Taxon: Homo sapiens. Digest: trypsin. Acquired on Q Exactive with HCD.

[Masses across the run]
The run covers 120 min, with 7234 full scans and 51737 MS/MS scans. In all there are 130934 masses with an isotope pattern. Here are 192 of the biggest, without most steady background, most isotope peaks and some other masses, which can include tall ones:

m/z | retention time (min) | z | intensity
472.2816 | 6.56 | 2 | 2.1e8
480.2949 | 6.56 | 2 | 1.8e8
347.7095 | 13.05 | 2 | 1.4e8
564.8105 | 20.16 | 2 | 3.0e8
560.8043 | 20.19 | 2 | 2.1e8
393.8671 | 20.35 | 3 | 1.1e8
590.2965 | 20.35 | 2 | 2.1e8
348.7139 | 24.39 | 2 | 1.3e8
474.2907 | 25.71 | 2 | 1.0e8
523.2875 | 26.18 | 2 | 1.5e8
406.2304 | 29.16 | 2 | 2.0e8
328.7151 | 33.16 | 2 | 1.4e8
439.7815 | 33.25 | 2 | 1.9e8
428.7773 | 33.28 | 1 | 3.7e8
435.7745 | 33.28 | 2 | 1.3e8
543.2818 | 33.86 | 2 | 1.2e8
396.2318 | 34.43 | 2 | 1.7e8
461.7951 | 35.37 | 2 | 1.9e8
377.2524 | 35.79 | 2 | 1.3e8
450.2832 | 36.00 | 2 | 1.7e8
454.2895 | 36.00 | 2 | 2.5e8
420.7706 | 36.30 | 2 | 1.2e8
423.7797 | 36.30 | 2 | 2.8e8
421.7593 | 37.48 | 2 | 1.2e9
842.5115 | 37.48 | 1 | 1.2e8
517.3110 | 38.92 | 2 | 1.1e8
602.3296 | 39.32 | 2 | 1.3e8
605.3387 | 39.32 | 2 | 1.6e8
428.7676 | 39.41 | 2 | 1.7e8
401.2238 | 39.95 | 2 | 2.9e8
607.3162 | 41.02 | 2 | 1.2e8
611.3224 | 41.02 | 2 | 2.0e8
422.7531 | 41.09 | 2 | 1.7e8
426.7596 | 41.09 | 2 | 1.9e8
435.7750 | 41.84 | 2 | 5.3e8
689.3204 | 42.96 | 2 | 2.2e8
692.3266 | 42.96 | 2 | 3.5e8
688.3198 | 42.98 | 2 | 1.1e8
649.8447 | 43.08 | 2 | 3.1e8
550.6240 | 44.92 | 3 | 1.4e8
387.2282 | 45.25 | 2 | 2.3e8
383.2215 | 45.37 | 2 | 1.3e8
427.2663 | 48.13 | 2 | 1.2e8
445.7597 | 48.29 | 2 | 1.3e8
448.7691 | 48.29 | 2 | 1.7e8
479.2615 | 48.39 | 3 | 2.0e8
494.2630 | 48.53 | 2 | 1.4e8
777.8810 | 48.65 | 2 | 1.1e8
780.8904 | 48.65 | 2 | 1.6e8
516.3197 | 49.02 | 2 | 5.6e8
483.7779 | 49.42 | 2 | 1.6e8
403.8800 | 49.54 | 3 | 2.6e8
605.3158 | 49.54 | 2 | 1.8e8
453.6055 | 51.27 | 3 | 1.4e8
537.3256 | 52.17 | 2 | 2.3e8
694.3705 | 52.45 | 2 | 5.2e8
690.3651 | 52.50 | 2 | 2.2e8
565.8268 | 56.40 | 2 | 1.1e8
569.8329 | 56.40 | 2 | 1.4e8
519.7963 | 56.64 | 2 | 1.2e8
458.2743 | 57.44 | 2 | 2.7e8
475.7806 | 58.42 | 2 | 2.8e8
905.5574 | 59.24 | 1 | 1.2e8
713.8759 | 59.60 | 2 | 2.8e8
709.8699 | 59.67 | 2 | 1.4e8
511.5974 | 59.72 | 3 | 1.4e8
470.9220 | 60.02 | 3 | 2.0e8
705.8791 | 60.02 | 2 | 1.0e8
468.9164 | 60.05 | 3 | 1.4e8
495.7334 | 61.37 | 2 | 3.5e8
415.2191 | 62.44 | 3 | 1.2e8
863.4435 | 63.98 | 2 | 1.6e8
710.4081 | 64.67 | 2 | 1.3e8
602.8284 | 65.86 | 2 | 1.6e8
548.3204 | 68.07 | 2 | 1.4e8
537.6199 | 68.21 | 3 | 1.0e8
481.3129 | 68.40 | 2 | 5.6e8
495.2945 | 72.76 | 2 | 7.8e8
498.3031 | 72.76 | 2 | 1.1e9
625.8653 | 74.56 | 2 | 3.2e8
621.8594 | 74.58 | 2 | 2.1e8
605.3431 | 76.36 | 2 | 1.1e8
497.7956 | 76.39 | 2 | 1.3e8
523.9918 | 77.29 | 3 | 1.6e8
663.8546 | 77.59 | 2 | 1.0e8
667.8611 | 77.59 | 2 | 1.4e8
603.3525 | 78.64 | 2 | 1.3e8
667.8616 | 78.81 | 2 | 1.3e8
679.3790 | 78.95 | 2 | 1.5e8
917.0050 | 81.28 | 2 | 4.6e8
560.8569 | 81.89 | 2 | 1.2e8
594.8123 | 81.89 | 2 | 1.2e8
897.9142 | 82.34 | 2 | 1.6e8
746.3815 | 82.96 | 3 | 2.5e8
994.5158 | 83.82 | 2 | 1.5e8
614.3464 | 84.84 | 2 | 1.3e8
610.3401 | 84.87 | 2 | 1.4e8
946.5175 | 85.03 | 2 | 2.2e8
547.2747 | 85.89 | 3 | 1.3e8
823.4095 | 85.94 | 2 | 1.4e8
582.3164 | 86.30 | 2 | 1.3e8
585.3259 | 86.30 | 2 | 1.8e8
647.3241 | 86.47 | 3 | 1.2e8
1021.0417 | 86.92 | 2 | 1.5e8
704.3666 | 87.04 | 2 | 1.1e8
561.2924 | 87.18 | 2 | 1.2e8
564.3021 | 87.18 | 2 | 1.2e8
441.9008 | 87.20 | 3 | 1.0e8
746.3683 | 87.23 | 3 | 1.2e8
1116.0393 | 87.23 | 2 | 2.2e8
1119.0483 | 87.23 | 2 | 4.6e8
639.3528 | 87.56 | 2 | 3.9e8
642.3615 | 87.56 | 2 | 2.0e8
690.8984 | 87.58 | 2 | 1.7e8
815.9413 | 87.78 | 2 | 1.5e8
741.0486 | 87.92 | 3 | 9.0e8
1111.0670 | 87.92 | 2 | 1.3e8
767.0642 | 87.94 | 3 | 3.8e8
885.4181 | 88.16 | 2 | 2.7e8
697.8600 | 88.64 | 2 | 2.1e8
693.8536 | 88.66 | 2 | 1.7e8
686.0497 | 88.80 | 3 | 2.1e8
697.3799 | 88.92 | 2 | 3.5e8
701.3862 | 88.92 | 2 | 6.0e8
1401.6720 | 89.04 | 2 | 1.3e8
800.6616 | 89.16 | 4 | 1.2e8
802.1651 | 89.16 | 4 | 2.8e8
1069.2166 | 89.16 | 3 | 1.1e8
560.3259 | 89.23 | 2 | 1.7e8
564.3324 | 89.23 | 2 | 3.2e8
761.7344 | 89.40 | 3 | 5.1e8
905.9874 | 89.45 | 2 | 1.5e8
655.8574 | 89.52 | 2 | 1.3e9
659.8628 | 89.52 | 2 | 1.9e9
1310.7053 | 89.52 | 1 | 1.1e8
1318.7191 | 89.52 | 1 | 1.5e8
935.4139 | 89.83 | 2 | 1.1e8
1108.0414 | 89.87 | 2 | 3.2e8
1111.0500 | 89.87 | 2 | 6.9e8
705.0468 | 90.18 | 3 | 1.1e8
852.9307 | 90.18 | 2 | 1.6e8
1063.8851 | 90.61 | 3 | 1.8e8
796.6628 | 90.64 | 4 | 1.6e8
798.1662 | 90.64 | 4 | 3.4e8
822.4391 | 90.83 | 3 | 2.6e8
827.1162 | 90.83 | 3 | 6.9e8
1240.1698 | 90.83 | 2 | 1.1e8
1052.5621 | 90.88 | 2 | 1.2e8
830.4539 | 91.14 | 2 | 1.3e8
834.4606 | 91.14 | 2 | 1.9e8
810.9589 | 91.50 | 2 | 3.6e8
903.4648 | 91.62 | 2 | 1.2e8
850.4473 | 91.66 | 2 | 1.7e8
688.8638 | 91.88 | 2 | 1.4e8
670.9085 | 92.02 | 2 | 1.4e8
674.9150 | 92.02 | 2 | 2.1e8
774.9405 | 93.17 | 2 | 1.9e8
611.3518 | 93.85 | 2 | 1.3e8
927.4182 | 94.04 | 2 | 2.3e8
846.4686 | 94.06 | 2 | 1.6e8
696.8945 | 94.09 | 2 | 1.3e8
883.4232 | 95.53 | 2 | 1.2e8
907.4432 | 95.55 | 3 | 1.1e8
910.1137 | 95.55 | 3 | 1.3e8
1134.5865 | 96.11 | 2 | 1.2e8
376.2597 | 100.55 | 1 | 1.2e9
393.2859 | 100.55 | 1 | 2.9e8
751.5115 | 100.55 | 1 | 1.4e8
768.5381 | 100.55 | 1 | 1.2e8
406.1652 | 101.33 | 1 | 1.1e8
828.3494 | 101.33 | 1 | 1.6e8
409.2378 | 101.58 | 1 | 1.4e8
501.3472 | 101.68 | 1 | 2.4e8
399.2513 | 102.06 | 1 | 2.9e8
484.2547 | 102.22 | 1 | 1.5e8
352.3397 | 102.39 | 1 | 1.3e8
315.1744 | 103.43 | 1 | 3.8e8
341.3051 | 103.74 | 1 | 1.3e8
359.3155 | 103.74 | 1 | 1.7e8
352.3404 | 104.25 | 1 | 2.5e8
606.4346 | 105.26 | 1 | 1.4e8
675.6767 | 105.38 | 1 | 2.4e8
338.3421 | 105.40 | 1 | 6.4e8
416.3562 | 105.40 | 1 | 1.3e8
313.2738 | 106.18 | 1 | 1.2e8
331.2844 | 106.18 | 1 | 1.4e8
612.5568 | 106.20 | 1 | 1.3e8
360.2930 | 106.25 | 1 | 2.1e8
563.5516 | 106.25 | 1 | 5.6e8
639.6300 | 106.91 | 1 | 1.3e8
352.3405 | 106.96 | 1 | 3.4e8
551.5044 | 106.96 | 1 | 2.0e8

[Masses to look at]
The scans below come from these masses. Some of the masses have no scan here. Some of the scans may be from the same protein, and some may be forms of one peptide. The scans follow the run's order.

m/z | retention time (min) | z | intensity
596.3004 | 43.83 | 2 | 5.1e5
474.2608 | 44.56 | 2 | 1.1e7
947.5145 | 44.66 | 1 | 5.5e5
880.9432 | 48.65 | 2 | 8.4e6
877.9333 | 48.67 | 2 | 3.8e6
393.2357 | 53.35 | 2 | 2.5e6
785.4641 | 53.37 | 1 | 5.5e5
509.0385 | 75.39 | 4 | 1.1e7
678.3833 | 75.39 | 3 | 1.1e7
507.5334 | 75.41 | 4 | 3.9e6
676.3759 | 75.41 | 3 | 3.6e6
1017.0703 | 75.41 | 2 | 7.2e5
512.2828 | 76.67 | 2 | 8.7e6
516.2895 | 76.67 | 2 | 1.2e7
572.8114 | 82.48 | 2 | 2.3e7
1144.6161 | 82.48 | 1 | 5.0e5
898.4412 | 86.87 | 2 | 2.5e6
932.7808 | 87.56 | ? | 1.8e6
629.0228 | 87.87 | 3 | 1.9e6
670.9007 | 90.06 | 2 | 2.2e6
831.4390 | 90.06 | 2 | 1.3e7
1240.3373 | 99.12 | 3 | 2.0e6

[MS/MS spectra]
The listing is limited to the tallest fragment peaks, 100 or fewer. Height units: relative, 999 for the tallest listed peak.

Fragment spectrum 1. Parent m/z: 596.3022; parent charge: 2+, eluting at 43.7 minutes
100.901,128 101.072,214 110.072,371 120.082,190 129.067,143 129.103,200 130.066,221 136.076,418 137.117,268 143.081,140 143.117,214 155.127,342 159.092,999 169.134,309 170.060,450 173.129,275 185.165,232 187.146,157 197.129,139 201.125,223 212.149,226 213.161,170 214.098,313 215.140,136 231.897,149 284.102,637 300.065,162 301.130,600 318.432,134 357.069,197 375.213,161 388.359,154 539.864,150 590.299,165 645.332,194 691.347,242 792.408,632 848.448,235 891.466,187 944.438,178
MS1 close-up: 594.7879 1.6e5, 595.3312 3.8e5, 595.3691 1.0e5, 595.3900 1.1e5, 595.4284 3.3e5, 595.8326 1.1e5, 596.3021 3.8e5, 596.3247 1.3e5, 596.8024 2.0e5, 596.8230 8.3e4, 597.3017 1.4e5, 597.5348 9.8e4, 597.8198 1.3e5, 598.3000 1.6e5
Marked peaks: {"155.127": "y1 +K[Label:13C(6)15N(2)]", "212.149": "y2 +G", "375.213": "y3 +Y", "590.299": "y5 +TN", "691.347": "y6 +T", "792.408": "y7 +T", "891.466": "y8 +V", "301.130": "b2 +WN", "137.117": "y1-H2O", "284.102": "b2-NH3", "173.129": "internal VT-CO", "201.125": "internal VT", "136.076": "imm Y", "159.092": "imm W"}
Suggested sequence: WNVTTTNYGK[Label:13C(6)15N(2)] (prob. 99%)

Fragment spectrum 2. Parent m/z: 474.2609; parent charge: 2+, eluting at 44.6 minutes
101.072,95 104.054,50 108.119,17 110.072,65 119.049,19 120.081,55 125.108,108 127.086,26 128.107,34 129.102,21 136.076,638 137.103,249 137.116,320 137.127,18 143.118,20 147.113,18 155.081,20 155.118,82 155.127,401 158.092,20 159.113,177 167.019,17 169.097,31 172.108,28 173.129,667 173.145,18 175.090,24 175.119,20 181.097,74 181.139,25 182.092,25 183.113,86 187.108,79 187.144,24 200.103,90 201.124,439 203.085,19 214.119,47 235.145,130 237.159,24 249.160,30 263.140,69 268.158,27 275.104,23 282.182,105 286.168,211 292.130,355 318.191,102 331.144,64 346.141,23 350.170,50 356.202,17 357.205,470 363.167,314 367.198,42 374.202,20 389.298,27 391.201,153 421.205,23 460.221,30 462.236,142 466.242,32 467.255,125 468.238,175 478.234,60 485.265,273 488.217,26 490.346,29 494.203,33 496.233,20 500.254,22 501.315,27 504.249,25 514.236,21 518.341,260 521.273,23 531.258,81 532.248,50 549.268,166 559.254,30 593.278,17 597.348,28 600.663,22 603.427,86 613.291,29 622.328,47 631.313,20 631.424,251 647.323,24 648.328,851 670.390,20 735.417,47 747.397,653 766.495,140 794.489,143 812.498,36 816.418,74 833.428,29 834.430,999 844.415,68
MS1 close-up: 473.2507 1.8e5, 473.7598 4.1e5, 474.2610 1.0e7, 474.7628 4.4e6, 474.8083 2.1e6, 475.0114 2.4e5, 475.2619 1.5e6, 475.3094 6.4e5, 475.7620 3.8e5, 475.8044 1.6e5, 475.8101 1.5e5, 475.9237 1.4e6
Marked peaks: {"155.127": "y1 +K[Label:13C(6)15N(2)]", "286.168": "y2 +M", "357.205": "y3 +A", "485.265": "y4 +Q", "648.328": "y5 +Y", "747.397": "y6 +V", "374.202": "y6(2+)", "834.430": "y7 +S", "201.124": "b2 +LS", "137.116": "y1-H2O", "268.158": "y2-H2O", "467.255": "y4-H2O", "468.238": "y4-NH3", "816.418": "y7-H2O", "183.113": "b2-H2O", "282.182": "b3-H2O", "173.129": "a2", "159.113": "internal SV-CO", "169.097": "internal SV-H2O", "172.108": "internal QA-CO", "175.090": "internal AM-CO", "187.108": "internal SV", "200.103": "internal QA", "203.085": "internal AM", "235.145": "internal VY-CO", "263.140": "internal VY", "292.130": "internal YQ", "331.144": "internal QAM", "350.170": "internal SVY", "363.167": "internal YQA", "391.201": "internal VYQ", "462.236": "internal VYQA", "478.234": "internal SVYQ", "101.072": "imm Q", "104.054": "imm M", "136.076": "imm Y"}
Suggested sequence: LSVYQAMK[Label:13C(6)15N(2)] (prob. 99%)

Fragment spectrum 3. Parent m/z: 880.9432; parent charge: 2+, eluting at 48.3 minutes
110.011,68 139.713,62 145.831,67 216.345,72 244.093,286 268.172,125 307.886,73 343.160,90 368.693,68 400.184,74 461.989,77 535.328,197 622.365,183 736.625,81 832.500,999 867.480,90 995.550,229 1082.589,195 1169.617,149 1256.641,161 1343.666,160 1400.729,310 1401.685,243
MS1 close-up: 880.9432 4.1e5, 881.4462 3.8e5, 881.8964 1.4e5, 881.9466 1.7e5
Marked peaks: {"268.172": "y2 +SR[Label:13C(6)]", "535.328": "y5 +PAV", "622.365": "y6 +S", "832.500": "y8 +PI", "995.550": "y9 +Y", "1082.589": "y10 +S", "1169.617": "y11 +S", "1256.641": "y12 +S", "1343.666": "y13 +S", "1400.729": "y14 +G", "244.093": "b3-H2O", "343.160": "b4-H2O", "400.184": "b5-H2O"}
Suggested sequence: SSSVGSSSSYPISPAVSR[Label:13C(6)] (prob. 99%)

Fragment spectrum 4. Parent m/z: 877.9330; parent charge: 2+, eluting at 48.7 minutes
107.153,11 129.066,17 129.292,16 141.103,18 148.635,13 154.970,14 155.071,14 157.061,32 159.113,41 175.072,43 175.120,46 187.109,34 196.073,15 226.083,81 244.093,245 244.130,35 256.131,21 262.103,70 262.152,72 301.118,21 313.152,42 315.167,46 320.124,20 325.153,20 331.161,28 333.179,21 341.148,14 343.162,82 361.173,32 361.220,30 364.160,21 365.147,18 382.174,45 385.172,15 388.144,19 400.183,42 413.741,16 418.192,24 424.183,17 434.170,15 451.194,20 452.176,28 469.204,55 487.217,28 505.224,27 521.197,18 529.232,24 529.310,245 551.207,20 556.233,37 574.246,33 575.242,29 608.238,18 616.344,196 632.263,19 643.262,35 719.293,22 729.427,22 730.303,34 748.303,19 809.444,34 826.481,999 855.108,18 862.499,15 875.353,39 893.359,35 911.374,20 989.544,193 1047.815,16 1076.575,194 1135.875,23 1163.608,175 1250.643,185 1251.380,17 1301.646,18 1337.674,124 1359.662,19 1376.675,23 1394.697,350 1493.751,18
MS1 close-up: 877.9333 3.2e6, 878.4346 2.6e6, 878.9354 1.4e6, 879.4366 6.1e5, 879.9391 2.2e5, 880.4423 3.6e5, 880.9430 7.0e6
Compared with scan 3, this peptide measures about 6.02 Da lighter. Shifted by that mass: that scan's y2 to 262.152, y5 to 529.310, y6 to 616.344, y8 to 826.481, y9 to 989.544.
Marked peaks: {"175.120": "y1 +R", "262.152": "y2 +S", "361.220": "y3 +V", "529.310": "y5 +PA", "616.344": "y6 +S", "729.427": "y7 +I", "826.481": "y8 +P", "989.544": "y9 +Y", "1076.575": "y10 +S", "1163.608": "y11 +S", "1250.643": "y12 +S", "1337.674": "y13 +S", "1394.697": "y14 +G", "1493.751": "y15 +V", "175.072": "b2 +SS", "262.103": "b3 +S", "361.173": "b4 +V", "418.192": "b5 +G", "505.224": "b6 +S", "1376.675": "y14-H2O", "157.061": "b2-H2O", "244.093": "b3-H2O", "343.162": "b4-H2O", "400.183": "b5-H2O", "487.217": "b6-H2O", "574.246": "b7-H2O", "911.374": "b10-H2O", "333.179": "a4", "159.113": "internal SV-CO", "187.109": "internal SV", "244.130": "internal SVG", "256.131": "internal SPA", "331.161": "internal SSVG"}
Suggested sequence: SSSVGSSSSYPISPAVSR (prob. 99%)

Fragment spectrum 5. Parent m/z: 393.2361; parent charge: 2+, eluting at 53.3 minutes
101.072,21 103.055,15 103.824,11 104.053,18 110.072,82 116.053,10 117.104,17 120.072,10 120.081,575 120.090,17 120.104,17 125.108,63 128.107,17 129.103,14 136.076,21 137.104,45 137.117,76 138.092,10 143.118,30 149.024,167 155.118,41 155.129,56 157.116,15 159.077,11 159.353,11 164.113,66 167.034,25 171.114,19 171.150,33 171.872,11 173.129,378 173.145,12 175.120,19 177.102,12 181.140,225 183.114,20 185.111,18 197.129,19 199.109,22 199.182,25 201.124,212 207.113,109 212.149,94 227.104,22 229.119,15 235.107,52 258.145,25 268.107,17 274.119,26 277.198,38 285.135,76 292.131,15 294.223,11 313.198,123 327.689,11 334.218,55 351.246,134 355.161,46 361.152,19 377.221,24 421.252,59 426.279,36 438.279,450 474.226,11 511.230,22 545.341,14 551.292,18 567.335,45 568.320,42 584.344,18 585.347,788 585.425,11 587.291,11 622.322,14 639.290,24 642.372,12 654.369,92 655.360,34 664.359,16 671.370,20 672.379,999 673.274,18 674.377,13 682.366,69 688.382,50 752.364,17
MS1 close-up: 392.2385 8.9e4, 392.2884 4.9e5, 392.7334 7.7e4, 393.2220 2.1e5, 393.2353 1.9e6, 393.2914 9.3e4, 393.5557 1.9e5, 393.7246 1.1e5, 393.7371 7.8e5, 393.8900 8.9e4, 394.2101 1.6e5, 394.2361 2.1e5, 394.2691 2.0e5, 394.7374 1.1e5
Marked peaks: {"181.140": "y1 +R[Label:13C(6)]", "294.223": "y2 +L", "351.246": "y3 +G", "438.279": "y4 +S", "585.347": "y5 +F", "672.379": "y6 +S", "201.124": "b2 +LS", "164.113": "y1-NH3", "277.198": "y2-NH3", "334.218": "y3-NH3", "421.252": "y4-NH3", "567.335": "y5-H2O", "568.320": "y5-NH3", "654.369": "y6-H2O", "327.689": "y6-H2O(2+)", "183.114": "b2-H2O", "173.129": "a2", "143.118": "internal GL-CO", "171.114": "internal GL", "207.113": "internal SF-CO", "235.107": "internal SF", "258.145": "internal SGL", "274.119": "internal FSG-H2O", "292.131": "internal FSG", "120.081": "imm F"}
Suggested sequence: LSFSGLR[Label:13C(6)] (prob. 99%)

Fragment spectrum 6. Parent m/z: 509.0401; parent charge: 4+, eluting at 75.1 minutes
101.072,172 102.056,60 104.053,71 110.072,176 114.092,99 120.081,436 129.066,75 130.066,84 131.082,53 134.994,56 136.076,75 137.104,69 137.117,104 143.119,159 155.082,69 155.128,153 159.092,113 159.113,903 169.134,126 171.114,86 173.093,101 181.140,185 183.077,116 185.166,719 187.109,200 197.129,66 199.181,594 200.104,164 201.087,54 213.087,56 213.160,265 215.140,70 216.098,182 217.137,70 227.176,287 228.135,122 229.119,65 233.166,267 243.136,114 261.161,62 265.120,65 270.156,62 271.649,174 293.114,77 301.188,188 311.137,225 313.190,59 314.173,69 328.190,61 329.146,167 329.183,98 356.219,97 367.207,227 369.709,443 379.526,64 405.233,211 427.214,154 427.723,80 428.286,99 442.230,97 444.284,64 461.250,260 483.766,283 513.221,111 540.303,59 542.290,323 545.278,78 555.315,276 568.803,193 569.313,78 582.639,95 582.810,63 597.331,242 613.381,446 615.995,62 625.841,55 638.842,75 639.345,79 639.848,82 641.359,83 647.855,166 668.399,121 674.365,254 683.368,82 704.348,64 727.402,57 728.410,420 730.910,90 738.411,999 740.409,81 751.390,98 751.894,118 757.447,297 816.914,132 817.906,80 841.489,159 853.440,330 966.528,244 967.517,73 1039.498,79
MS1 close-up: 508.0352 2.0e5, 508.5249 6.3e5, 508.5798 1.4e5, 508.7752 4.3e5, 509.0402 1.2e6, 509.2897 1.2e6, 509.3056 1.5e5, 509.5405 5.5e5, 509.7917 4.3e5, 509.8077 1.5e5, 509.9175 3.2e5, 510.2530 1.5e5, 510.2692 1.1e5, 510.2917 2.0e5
Marked peaks: {"181.140": "y1 +R[Label:13C(6)]", "405.233": "y3 +SH", "542.290": "y4 +H", "271.649": "y4(2+)", "641.359": "y5 +V", "738.411": "y6 +P", "369.709": "y6(2+)", "853.440": "y7 +D", "966.528": "y8 +I", "483.766": "y8(2+)", "540.303": "y9(2+) +I", "597.331": "y11(2+) +GG", "647.855": "y12(2+) +T", "683.368": "y13(2+) +A", "227.176": "b2 +LL", "356.219": "b3 +E", "555.315": "b5 +AQ", "668.399": "b6 +I", "638.842": "y12-H2O(2+)", "639.345": "y12-NH3(2+)", "674.365": "y13-H2O(2+)", "730.910": "y14-H2O(2+)", "199.181": "a2", "216.098": "internal TGG", "228.135": "internal GGI", "311.137": "internal EAQ-H2O", "313.190": "internal AQI", "314.173": "internal LEA", "329.146": "internal EAQ", "329.183": "internal TGGI", "442.230": "internal LEAQ", "101.072": "imm Q", "102.056": "imm E", "110.072": "imm H", "639.848": "y12-NH3(2+) 13C"}
Suggested sequence: LLEAQIATGGIIDPVHSHR[Label:13C(6)] (prob. 99%)

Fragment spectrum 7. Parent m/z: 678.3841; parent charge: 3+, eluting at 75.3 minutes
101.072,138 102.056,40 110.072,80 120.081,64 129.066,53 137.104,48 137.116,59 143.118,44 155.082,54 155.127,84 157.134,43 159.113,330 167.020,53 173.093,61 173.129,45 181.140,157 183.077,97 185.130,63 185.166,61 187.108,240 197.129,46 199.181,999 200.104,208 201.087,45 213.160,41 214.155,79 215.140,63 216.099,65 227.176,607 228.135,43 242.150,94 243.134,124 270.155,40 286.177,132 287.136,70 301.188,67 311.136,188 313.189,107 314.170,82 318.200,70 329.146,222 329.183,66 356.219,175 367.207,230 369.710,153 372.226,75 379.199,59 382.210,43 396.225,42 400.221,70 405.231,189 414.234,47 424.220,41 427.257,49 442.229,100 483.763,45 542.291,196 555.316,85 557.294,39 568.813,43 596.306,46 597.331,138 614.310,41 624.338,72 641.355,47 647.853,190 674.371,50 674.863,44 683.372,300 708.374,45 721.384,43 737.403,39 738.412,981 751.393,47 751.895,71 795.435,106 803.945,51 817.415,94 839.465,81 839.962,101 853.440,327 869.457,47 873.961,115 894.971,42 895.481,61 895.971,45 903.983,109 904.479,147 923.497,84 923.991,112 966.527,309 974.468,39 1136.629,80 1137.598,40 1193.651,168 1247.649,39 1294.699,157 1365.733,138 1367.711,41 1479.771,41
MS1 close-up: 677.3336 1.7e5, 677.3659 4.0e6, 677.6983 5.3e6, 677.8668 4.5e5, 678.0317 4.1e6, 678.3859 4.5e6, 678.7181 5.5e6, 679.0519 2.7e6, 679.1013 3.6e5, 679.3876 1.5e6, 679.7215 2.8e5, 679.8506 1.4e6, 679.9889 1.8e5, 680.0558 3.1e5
The same neutral mass as scan 6, at another charge and at about the same time. The peaks in common include that scan's y6, y6(2+), y7, y8, y8(2+), y11(2+), y12(2+) and y13(2+).
Marked peaks: {"181.140": "y1 +R[Label:13C(6)]", "318.200": "y2 +H", "405.231": "y3 +S", "542.291": "y4 +H", "641.355": "y5 +V", "738.412": "y6 +P", "369.710": "y6(2+)", "853.440": "y7 +D", "966.527": "y8 +I", "483.763": "y8(2+)", "1136.629": "y10 +GI", "568.813": "y10(2+)", "1193.651": "y11 +G", "597.331": "y11(2+)", "1294.699": "y12 +T", "647.853": "y12(2+)", "1365.733": "y13 +A", "683.372": "y13(2+)", "803.945": "y15(2+) +QI", "839.465": "y16(2+) +A", "903.983": "y17(2+) +E", "227.176": "b2 +LL", "356.219": "b3 +E", "427.257": "b4 +A", "555.316": "b5 +Q", "624.338": "y5-NH3", "721.384": "y6-NH3", "674.371": "y13-H2O(2+)", "674.863": "y13-NH3(2+)", "795.435": "y15-NH3(2+)", "894.971": "y17-H2O(2+)", "199.181": "a2", "155.082": "internal AT-H2O", "157.134": "internal IA-CO", "173.093": "internal AT", "183.077": "internal EA-H2O", "185.130": "internal IA", "197.129": "internal PV", "200.104": "internal AQ", "201.087": "internal EA", "214.155": "internal QI-CO", "215.140": "internal LE-CO", "216.099": "internal TGG", "228.135": "internal GGI", "242.150": "internal QI", "243.134": "internal LE", "286.177": "internal IAT", "287.136": "internal ATGG", "311.136": "internal EAQ-H2O", "313.189": "internal AQI", "314.170": "internal LEA", "329.146": "internal EAQ", "329.183": "internal TGGI", "414.234": "internal QIAT", "442.229": "internal LEAQ", "101.072": "imm Q", "102.056": "imm E", "110.072": "imm H", "839.962": "y16(2+) 13C", "904.479": "y17(2+) 13C"}
Suggested sequence: LLEAQIATGGIIDPVHSHR[Label:13C(6)] (prob. 99%)

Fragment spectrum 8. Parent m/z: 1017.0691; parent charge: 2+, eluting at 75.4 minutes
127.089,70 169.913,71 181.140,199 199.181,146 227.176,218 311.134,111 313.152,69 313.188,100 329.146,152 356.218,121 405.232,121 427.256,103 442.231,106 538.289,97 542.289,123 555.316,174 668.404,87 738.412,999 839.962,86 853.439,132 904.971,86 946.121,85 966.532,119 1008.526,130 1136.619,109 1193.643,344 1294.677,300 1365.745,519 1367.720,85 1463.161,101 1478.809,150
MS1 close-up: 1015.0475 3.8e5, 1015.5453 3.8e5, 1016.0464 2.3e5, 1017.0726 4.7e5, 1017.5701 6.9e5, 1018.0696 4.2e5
Same neutral mass as scan 7, in a different charge state and at about the same time. The peaks in common include that scan's y4, y6, y7, y8, y10, y11, y12 and y13.
Marked peaks: {"181.140": "y1 +R[Label:13C(6)]", "405.232": "y3 +SH", "542.289": "y4 +H", "738.412": "y6 +PV", "853.439": "y7 +D", "966.532": "y8 +I", "1136.619": "y10 +GI", "1193.643": "y11 +G", "1294.677": "y12 +T", "1365.745": "y13 +A", "1478.809": "y14 +I", "227.176": "b2 +LL", "356.218": "b3 +E", "427.256": "b4 +A", "555.316": "b5 +Q", "668.404": "b6 +I", "538.289": "b5-NH3", "199.181": "a2", "311.134": "internal EAQ-H2O", "313.188": "internal AQI", "329.146": "internal EAQ", "442.231": "internal LEAQ"}
Suggested sequence: LLEAQIATGGIIDPVHSHR[Label:13C(6)] (prob. 99%)

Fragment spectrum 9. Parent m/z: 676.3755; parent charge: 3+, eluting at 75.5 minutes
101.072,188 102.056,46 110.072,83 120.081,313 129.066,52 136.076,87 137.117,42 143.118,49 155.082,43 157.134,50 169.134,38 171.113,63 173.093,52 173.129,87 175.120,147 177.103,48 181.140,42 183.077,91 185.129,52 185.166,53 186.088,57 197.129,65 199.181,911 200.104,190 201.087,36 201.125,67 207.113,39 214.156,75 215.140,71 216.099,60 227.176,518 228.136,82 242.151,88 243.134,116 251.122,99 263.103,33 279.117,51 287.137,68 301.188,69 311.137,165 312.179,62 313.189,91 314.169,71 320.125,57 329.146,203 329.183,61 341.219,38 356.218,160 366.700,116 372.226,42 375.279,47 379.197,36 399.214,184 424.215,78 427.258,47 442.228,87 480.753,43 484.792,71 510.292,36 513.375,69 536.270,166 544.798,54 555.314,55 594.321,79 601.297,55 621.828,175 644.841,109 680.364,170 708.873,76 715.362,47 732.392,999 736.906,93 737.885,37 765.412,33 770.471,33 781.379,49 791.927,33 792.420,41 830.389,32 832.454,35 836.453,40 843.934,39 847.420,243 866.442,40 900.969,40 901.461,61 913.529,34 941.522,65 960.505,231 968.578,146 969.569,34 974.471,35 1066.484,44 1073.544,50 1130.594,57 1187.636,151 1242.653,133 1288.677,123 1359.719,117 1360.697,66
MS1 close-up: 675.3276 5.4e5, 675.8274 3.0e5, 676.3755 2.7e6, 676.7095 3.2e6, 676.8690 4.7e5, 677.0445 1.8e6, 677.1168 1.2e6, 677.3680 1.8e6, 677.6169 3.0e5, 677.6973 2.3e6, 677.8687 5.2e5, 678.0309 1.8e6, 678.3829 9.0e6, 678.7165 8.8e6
Compared with scan 8, this peptide measures about 6.02 Da lighter. Recurring here: that scan's b2, b3, b4 and b5. Moved by the same mass: that scan's y1 to 175.120, y3 to 399.214, y4 to 536.270, y6 to 732.392, y7 to 847.420.
Marked peaks: {"175.120": "y1 +R", "312.179": "y2 +H", "399.214": "y3 +S", "536.270": "y4 +H", "732.392": "y6 +PV", "366.700": "y6(2+)", "847.420": "y7 +D", "424.215": "y7(2+)", "960.505": "y8 +I", "480.753": "y8(2+)", "1187.636": "y11 +GGI", "594.321": "y11(2+)", "1288.677": "y12 +T", "644.841": "y12(2+)", "1359.719": "y13 +A", "680.364": "y13(2+)", "736.906": "y14(2+) +I", "836.453": "y16(2+) +AQ", "900.969": "y17(2+) +E", "227.176": "b2 +LL", "356.218": "b3 +E", "427.258": "b4 +A", "555.314": "b5 +Q", "715.362": "y6-NH3", "830.389": "y7-NH3", "791.927": "y15-H2O(2+)", "792.420": "y15-NH3(2+)", "199.181": "a2", "143.118": "internal GI-CO", "155.082": "internal AT-H2O", "157.134": "internal IA-CO", "169.134": "internal PV-CO", "171.113": "internal GI", "173.093": "internal AT", "183.077": "internal EA-H2O", "185.129": "internal IA", "197.129": "internal PV", "200.104": "internal AQ", "201.087": "internal EA", "214.156": "internal QI-CO", "215.140": "internal LE-CO", "216.099": "internal TGG", "228.136": "internal GGI", "242.151": "internal QI", "243.134": "internal LE", "287.137": "internal ATGG", "311.137": "internal EAQ-H2O", "313.189": "internal AQI", "329.146": "internal EAQ", "329.183": "internal TGGI", "341.219": "internal GGII", "442.228": "internal LEAQ", "101.072": "imm Q", "102.056": "imm E", "110.072": "imm H"}
Suggested sequence: LLEAQIATGGIIDPVHSHR (prob. 99%)

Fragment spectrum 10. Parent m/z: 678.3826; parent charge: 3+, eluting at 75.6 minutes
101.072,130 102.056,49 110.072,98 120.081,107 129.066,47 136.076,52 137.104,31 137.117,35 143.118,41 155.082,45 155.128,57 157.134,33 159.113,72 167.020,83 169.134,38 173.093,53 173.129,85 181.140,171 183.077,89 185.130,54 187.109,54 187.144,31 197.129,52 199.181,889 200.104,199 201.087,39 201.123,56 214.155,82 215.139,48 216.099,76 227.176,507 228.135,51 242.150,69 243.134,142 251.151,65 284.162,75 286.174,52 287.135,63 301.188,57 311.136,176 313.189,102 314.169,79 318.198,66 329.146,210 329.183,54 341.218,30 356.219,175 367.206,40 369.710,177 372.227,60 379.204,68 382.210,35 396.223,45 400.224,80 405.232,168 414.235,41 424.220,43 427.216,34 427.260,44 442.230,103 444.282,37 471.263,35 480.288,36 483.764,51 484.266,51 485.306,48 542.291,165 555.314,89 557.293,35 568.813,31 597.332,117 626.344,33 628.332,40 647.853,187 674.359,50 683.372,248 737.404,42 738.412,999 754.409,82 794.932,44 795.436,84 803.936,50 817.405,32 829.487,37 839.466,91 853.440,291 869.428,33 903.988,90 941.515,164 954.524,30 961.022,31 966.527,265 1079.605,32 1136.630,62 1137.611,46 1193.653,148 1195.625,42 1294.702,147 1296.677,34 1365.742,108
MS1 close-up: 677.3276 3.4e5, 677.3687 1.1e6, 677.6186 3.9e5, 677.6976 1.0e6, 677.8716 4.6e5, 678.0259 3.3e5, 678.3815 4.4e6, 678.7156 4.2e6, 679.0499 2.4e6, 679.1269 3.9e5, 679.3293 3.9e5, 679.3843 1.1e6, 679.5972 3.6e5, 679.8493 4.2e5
Same neutral mass as scan 8, in a different charge state and at about the same time. The peaks in common include that scan's y4, y6, y7, y8, y10, y11, y12 and y13.
Marked peaks: {"181.140": "y1 +R[Label:13C(6)]", "318.198": "y2 +H", "405.232": "y3 +S", "542.291": "y4 +H", "738.412": "y6 +PV", "369.710": "y6(2+)", "853.440": "y7 +D", "427.216": "y7(2+)", "966.527": "y8 +I", "483.764": "y8(2+)", "1079.605": "y9 +I", "1136.630": "y10 +G", "568.813": "y10(2+)", "1193.653": "y11 +G", "597.332": "y11(2+)", "1294.702": "y12 +T", "647.853": "y12(2+)", "1365.742": "y13 +A", "683.372": "y13(2+)", "803.936": "y15(2+) +QI", "839.466": "y16(2+) +A", "903.988": "y17(2+) +E", "227.176": "b2 +LL", "356.219": "b3 +E", "427.260": "b4 +A", "555.314": "b5 +Q", "954.524": "b10", "674.359": "y13-H2O(2+)", "794.932": "y15-H2O(2+)", "795.436": "y15-NH3(2+)", "199.181": "a2", "155.082": "internal AT-H2O", "157.134": "internal IA-CO", "169.134": "internal PV-CO", "173.093": "internal AT", "183.077": "internal EA-H2O", "185.130": "internal IA", "197.129": "internal PV", "200.104": "internal AQ", "201.087": "internal EA", "214.155": "internal QI-CO", "215.139": "internal LE-CO", "216.099": "internal TGG", "228.135": "internal GGI", "242.150": "internal QI", "243.134": "internal LE", "287.135": "internal ATGG", "311.136": "internal EAQ-H2O", "313.189": "internal AQI", "314.169": "internal LEA", "329.146": "internal EAQ", "329.183": "internal TGGI", "341.218": "internal GGII", "414.235": "internal QIAT", "442.230": "internal LEAQ", "101.072": "imm Q", "102.056": "imm E", "110.072": "imm H", "484.266": "y8(2+) 13C"}
Suggested sequence: LLEAQIATGGIIDPVHSHR[Label:13C(6)] (prob. 99%)

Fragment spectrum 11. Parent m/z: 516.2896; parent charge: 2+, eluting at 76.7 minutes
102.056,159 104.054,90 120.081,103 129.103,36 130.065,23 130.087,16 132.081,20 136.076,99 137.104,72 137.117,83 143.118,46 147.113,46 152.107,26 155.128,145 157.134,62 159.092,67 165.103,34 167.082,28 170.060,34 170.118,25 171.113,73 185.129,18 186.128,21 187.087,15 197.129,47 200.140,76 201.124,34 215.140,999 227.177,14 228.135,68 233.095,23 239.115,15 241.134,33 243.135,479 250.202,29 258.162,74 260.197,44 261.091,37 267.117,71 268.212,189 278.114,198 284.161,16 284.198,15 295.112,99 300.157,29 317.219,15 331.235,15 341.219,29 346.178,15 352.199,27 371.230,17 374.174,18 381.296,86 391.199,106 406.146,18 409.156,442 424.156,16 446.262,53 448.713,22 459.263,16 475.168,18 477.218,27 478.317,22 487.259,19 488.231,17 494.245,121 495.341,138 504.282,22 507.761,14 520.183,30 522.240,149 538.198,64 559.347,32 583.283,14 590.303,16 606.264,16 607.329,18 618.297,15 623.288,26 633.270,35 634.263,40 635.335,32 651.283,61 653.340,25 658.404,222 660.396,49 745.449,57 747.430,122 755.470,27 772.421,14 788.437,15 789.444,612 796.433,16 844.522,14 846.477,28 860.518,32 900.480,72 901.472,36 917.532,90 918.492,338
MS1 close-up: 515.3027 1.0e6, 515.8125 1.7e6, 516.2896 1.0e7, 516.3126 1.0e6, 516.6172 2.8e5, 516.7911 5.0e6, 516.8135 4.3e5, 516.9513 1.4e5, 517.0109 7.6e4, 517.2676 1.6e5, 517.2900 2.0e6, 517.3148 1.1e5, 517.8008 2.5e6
Marked peaks: {"155.128": "y1 +K[Label:13C(6)15N(2)]", "268.212": "y2 +L", "381.296": "y3 +I", "495.341": "y4 +N", "658.404": "y5 +Y", "789.444": "y6 +M", "918.492": "y7 +E", "243.135": "b2 +LE", "374.174": "b3 +M", "651.283": "b5 +YN", "137.117": "y1-H2O", "250.202": "y2-H2O", "478.317": "y4-NH3", "772.421": "y6-NH3", "900.480": "y7-H2O", "633.270": "b5-H2O", "634.263": "b5-NH3", "215.140": "a2", "346.178": "a3", "623.288": "a5", "200.140": "internal NI-CO", "227.177": "internal IL", "228.135": "internal NI", "233.095": "internal EM-CO", "261.091": "internal EM", "267.117": "internal MY-CO", "278.114": "internal YN", "295.112": "internal MY", "341.219": "internal NIL", "391.199": "internal YNI", "406.146": "internal EMY-H2O", "409.156": "internal MYN", "424.156": "internal EMY", "504.282": "internal YNIL", "522.240": "internal MYNI", "538.198": "internal EMYN", "102.056": "imm E", "104.054": "imm M", "136.076": "imm Y"}
Suggested sequence: LEMYNILK[Label:13C(6)15N(2)] (prob. 99%)

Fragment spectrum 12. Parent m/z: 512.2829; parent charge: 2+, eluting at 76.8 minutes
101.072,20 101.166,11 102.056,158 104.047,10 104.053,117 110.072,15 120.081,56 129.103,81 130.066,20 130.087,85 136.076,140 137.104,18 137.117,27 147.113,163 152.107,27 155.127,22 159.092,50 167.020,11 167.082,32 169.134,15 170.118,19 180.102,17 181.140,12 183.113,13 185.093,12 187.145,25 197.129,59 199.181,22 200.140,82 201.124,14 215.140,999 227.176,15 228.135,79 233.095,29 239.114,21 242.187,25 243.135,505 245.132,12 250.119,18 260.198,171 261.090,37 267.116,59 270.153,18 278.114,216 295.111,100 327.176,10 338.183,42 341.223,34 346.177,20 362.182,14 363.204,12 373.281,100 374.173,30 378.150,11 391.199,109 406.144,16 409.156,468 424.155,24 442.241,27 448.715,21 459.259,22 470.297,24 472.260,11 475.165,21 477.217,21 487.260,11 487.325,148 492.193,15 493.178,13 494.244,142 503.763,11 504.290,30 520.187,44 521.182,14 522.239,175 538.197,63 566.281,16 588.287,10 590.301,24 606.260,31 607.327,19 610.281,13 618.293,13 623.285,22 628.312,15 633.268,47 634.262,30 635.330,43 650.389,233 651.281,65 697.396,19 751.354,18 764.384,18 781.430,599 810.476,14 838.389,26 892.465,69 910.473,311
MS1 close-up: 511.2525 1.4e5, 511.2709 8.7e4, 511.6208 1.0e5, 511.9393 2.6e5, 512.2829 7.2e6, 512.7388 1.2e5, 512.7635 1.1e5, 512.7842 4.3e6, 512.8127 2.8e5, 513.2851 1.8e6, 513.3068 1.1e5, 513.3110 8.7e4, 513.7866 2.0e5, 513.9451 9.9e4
Compared with scan 11, this peptide measures about 8.01 Da lighter. The peaks in common include that scan's b2, b3 and b5. Shifted by that mass: that scan's y1 to 147.113, y2 to 260.198, y3 to 373.281, y4 to 487.325, y5 to 650.389.
Marked peaks: {"147.113": "y1 +K", "260.198": "y2 +L", "373.281": "y3 +I", "487.325": "y4 +N", "650.389": "y5 +Y", "781.430": "y6 +M", "910.473": "y7 +E", "243.135": "b2 +LE", "374.173": "b3 +M", "651.281": "b5 +YN", "129.103": "y1-H2O", "130.087": "y1-NH3", "242.187": "y2-H2O", "470.297": "y4-NH3", "892.465": "y7-H2O", "633.268": "b5-H2O", "634.262": "b5-NH3", "215.140": "a2", "346.177": "a3", "623.285": "a5", "199.181": "internal IL-CO", "200.140": "internal NI-CO", "227.176": "internal IL", "228.135": "internal NI", "233.095": "internal EM-CO", "250.119": "internal YN-CO", "261.090": "internal EM", "267.116": "internal MY-CO", "278.114": "internal YN", "295.111": "internal MY", "391.199": "internal YNI", "406.144": "internal EMY-H2O", "409.156": "internal MYN", "424.155": "internal EMY", "522.239": "internal MYNI", "538.197": "internal EMYN", "102.056": "imm E", "104.053": "imm M", "136.076": "imm Y"}
Suggested sequence: LEMYNILK (prob. 99%)

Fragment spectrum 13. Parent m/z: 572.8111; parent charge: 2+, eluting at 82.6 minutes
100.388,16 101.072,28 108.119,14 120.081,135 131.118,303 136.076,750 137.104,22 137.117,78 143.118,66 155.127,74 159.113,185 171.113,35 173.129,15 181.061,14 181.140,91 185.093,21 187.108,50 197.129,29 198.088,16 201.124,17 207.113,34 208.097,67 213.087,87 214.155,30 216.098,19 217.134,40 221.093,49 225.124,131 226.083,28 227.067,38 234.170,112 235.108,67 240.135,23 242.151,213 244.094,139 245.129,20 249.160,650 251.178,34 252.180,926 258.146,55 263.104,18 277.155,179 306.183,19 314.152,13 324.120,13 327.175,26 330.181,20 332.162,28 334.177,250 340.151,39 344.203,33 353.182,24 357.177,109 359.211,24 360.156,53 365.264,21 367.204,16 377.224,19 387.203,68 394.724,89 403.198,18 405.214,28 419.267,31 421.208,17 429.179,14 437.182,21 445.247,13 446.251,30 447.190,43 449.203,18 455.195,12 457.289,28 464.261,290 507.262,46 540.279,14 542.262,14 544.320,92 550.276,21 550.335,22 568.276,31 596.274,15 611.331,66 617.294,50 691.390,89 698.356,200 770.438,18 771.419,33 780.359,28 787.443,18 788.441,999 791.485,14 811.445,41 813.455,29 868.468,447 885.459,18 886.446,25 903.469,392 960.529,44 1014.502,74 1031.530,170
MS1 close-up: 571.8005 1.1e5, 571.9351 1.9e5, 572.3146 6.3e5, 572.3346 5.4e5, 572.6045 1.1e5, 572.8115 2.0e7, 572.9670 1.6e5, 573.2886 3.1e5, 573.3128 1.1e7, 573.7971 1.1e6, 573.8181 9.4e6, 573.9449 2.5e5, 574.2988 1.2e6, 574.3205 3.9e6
Marked peaks: {"155.127": "y1 +K[Label:13C(6)15N(2)]", "252.180": "y2 +P", "367.204": "y3 +D", "464.261": "y4 +P", "611.331": "y5 +F", "698.356": "y6 +S", "811.445": "y7 +I", "868.468": "y8 +G", "1031.530": "y9 +Y", "277.155": "b2 +IY", "334.177": "b3 +G", "137.117": "y1-H2O", "234.170": "y2-H2O", "446.251": "y4-H2O", "1014.502": "y9-NH3", "507.262": "y9-H2O(2+)", "249.160": "a2", "306.183": "a3", "143.118": "internal GI-CO", "171.113": "internal GI", "173.129": "internal IS-CO", "185.093": "internal PD-CO", "201.124": "internal IS", "207.113": "internal SF-CO", "213.087": "internal PD", "217.134": "internal FP-CO", "221.093": "internal YG", "235.108": "internal SF", "240.135": "internal GIS-H2O", "245.129": "internal FP", "258.146": "internal GIS", "314.152": "internal SFP-H2O", "332.162": "internal SFP", "360.156": "internal FPD", "405.214": "internal GISF", "421.208": "internal YGIS", "445.247": "internal ISFP", "447.190": "internal SFPD", "120.081": "imm F", "136.076": "imm Y"}
Suggested sequence: IYGISFPDPK[Label:13C(6)15N(2)] (prob. 99%)

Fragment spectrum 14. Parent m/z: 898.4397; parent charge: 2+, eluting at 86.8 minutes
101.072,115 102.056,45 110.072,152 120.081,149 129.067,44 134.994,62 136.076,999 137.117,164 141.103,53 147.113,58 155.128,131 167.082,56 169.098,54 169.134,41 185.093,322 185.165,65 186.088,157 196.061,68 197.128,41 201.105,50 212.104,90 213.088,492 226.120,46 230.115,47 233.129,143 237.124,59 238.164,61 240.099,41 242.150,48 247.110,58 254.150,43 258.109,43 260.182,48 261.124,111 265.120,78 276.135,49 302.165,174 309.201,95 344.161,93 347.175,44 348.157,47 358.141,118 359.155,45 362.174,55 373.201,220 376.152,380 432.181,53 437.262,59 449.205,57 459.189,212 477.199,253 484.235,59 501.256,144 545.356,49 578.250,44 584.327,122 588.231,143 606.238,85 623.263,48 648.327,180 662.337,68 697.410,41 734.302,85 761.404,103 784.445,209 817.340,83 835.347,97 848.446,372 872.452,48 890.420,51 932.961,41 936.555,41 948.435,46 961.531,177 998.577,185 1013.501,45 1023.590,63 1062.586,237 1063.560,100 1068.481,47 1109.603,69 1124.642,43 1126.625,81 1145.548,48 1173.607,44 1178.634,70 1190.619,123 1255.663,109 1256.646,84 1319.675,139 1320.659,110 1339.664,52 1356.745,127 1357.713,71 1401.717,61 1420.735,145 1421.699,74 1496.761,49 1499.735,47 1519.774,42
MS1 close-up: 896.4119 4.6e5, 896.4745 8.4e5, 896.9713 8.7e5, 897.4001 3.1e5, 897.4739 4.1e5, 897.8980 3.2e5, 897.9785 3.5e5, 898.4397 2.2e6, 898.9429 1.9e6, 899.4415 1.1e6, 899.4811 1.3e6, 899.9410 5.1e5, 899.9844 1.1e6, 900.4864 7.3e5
Marked peaks: {"155.128": "y1 +K[Label:13C(6)15N(2)]", "302.165": "y2 +M[Oxidation]", "373.201": "y3 +A", "501.256": "y4 +Q", "648.327": "y5 +F", "761.404": "y6 +L", "848.446": "y7 +S", "961.531": "y8 +I", "1062.586": "y9 +T", "1190.619": "y10 +Q", "1319.675": "y11 +E", "1420.735": "y12 +T", "213.088": "b2 +DP", "376.152": "b3 +Y", "477.199": "b4 +T", "606.238": "b5 +E", "734.302": "b6 +Q", "835.347": "b7 +T", "948.435": "b8 +I", "137.117": "y1-H2O", "238.164": "y2-CH4SO", "309.201": "y3-CH4SO", "437.262": "y4-CH4SO", "484.235": "y4-NH3", "584.327": "y5-CH4SO", "697.410": "y6-CH4SO", "784.445": "y7-CH4SO", "998.577": "y9-CH4SO", "1173.607": "y10-NH3", "358.141": "b3-H2O", "459.189": "b4-H2O", "588.231": "b5-H2O", "817.340": "b7-H2O", "185.093": "a2", "348.157": "a3", "449.205": "a4", "578.250": "a5", "212.104": "internal QT-H2O", "230.115": "internal QT", "233.129": "internal PY-CO", "237.124": "internal YT-CO", "240.099": "internal EQ-H2O", "247.110": "internal YT-H2O", "258.109": "internal EQ", "261.124": "internal PY", "265.120": "internal YT", "276.135": "internal FQ", "344.161": "internal PYT-H2O", "347.175": "internal FQA", "359.155": "internal TEQ", "362.174": "internal PYT", "101.072": "imm Q", "102.056": "imm E", "120.081": "imm F", "136.076": "imm Y"}
Suggested sequence: DPYTEQTISLFQAM[Oxidation]K[Label:13C(6)15N(2)] (prob. 99%)

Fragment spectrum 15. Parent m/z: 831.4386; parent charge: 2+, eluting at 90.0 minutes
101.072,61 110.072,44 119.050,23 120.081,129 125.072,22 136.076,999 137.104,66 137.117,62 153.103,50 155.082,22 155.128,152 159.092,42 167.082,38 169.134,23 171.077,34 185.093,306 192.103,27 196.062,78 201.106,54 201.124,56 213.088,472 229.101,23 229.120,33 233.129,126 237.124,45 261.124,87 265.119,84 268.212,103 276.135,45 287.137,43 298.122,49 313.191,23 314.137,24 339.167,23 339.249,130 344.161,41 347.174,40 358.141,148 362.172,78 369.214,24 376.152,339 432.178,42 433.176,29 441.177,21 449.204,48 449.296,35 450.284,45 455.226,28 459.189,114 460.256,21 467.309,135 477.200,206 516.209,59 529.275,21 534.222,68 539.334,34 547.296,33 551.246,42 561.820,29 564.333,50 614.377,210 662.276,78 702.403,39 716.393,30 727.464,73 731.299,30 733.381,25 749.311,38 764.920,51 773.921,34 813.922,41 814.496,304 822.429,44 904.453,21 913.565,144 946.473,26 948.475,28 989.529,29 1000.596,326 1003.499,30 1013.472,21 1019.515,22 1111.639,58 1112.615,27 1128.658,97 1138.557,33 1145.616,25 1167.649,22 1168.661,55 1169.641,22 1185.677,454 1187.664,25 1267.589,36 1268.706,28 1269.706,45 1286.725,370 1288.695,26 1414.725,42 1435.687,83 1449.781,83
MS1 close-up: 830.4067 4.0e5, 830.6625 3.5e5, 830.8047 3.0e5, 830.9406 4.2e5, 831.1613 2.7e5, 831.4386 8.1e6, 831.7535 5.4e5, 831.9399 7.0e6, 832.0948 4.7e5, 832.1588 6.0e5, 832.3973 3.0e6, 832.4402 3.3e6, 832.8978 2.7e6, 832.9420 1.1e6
Marked peaks: {"155.128": "y1 +K[Label:13C(6)15N(2)]", "268.212": "y2 +L", "339.249": "y3 +A", "467.309": "y4 +Q", "614.377": "y5 +F", "727.464": "y6 +L", "814.496": "y7 +S", "913.565": "y8 +V", "1000.596": "y9 +S", "1128.658": "y10 +Q", "1185.677": "y11 +G", "1286.725": "y12 +T", "1449.781": "y13 +Y", "773.921": "y14(2+) +P", "213.088": "b2 +DP", "376.152": "b3 +Y", "477.200": "b4 +T", "534.222": "b5 +G", "662.276": "b6 +Q", "749.311": "b7 +S", "137.117": "y1-H2O", "449.296": "y4-H2O", "450.284": "y4-NH3", "1268.706": "y12-H2O", "1269.706": "y12-NH3", "716.393": "y13-H2O(2+)", "764.920": "y14-H2O(2+)", "358.141": "b3-H2O", "459.189": "b4-H2O", "516.209": "b5-H2O", "731.299": "b7-H2O", "185.093": "a2", "449.204": "a4", "822.429": "precursor-H2O(2+)", "201.124": "internal SL", "233.129": "internal PY-CO", "237.124": "internal YT-CO", "261.124": "internal PY", "265.119": "internal YT", "276.135": "internal FQ", "287.137": "internal TGQ", "313.191": "internal QAL", "344.161": "internal PYT-H2O", "347.174": "internal FQA", "362.172": "internal PYT", "460.256": "internal LFQA", "101.072": "imm Q", "120.081": "imm F", "136.076": "imm Y"}
Suggested sequence: DPYTGQSVSLFQALK[Label:13C(6)15N(2)] (prob. 99%)

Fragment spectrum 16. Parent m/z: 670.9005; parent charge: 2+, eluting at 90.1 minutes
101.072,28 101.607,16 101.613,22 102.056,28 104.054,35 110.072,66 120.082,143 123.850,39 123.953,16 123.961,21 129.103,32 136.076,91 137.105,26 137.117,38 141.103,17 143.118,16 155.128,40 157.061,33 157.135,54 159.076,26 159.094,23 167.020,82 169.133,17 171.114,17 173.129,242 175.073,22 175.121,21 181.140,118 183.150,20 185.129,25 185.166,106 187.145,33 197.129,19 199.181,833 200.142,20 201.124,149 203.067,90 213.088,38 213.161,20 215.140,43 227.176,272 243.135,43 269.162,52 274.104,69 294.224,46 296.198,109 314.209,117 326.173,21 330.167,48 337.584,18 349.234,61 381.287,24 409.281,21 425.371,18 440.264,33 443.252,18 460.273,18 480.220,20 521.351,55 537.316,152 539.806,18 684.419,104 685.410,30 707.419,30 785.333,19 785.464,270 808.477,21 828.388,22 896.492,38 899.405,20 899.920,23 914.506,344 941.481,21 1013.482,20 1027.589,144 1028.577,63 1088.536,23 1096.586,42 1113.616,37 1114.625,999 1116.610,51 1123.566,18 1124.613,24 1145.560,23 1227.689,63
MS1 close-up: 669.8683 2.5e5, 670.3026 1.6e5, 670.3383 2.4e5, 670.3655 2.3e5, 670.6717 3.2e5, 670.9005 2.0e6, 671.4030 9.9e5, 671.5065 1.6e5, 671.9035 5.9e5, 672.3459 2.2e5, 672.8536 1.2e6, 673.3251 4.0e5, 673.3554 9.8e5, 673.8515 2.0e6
Marked peaks: {"181.140": "y1 +R[Label:13C(6)]", "294.224": "y2 +L", "521.351": "y4 +NL", "684.419": "y5 +Y", "785.464": "y6 +T", "914.506": "y7 +E", "1027.589": "y8 +L", "1114.625": "y9 +S", "227.176": "b2 +II", "314.209": "b3 +S", "896.492": "y7-H2O", "296.198": "b3-H2O", "409.281": "b4-H2O", "199.181": "a2", "173.129": "internal IS-CO", "201.124": "internal IS", "215.140": "internal LE-CO", "243.135": "internal LE", "330.167": "internal SLE", "443.252": "internal ISLE", "102.056": "imm E", "136.076": "imm Y"}
Suggested sequence: IISLETYNLLR[Label:13C(6)] (prob. 99%)

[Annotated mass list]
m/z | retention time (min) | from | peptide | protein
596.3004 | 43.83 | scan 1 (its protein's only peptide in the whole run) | WNVTTTNYGK[Label:13C(6)15N(2)] | RNF123 (rests on one peptide)
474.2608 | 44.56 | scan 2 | LSVYQAMK[Label:13C(6)15N(2)] | PLEC
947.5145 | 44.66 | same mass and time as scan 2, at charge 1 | LSVYQAMK[Label:13C(6)15N(2)] | PLEC
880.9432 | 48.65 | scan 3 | SSSVGSSSSYPISPAVSR[Label:13C(6)] | PLEC
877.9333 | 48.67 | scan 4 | SSSVGSSSSYPISPAVSR | PLEC
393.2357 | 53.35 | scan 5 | LSFSGLR[Label:13C(6)] | PLEC
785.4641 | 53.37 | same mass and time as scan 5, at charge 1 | LSFSGLR[Label:13C(6)] | PLEC
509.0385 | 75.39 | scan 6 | LLEAQIATGGIIDPVHSHR[Label:13C(6)] | PLEC (or a close relative)
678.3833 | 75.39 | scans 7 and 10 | LLEAQIATGGIIDPVHSHR[Label:13C(6)] | PLEC (or a close relative)
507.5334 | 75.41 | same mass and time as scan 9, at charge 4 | LLEAQIATGGIIDPVHSHR | PLEC (or a close relative)
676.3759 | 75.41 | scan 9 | LLEAQIATGGIIDPVHSHR | PLEC (or a close relative)
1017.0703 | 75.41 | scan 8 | LLEAQIATGGIIDPVHSHR[Label:13C(6)] | PLEC (or a close relative)
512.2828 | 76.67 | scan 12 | LEMYNILK | TARS1
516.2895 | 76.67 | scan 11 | LEMYNILK[Label:13C(6)15N(2)] | TARS1
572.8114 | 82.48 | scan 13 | IYGISFPDPK[Label:13C(6)15N(2)] | TARS1
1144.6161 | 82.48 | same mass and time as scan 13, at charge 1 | IYGISFPDPK[Label:13C(6)15N(2)] | TARS1
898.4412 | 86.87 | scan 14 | DPYTEQTISLFQAM[Oxidation]K[Label:13C(6)15N(2)] | PLEC
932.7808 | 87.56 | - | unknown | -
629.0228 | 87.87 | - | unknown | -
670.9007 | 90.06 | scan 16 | IISLETYNLLR[Label:13C(6)] | PLEC
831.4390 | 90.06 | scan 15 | DPYTGQSVSLFQALK[Label:13C(6)15N(2)] | PLEC
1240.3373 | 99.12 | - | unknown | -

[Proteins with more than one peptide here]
- Scans 2, 3, 4, 5, 6, 7, 8, 9, 10, 14, 15 and 16: 7 peptides of Plectin (PLEC, Q15149). These scans cover residues 3244-3258, 3440-3446, 3601-3619, 3794-3804, 3910-3924, 4084-4091 and 4384-4401 of its 4684 residues. 1 of the peptides could also come from a close relative.
- Scans 11, 12 and 13: 2 peptides of Threonine--tRNA ligase 1, cytoplasmic (TARS1, P26639). These scans cover residues 58-65 and 297-306 of its 723 residues.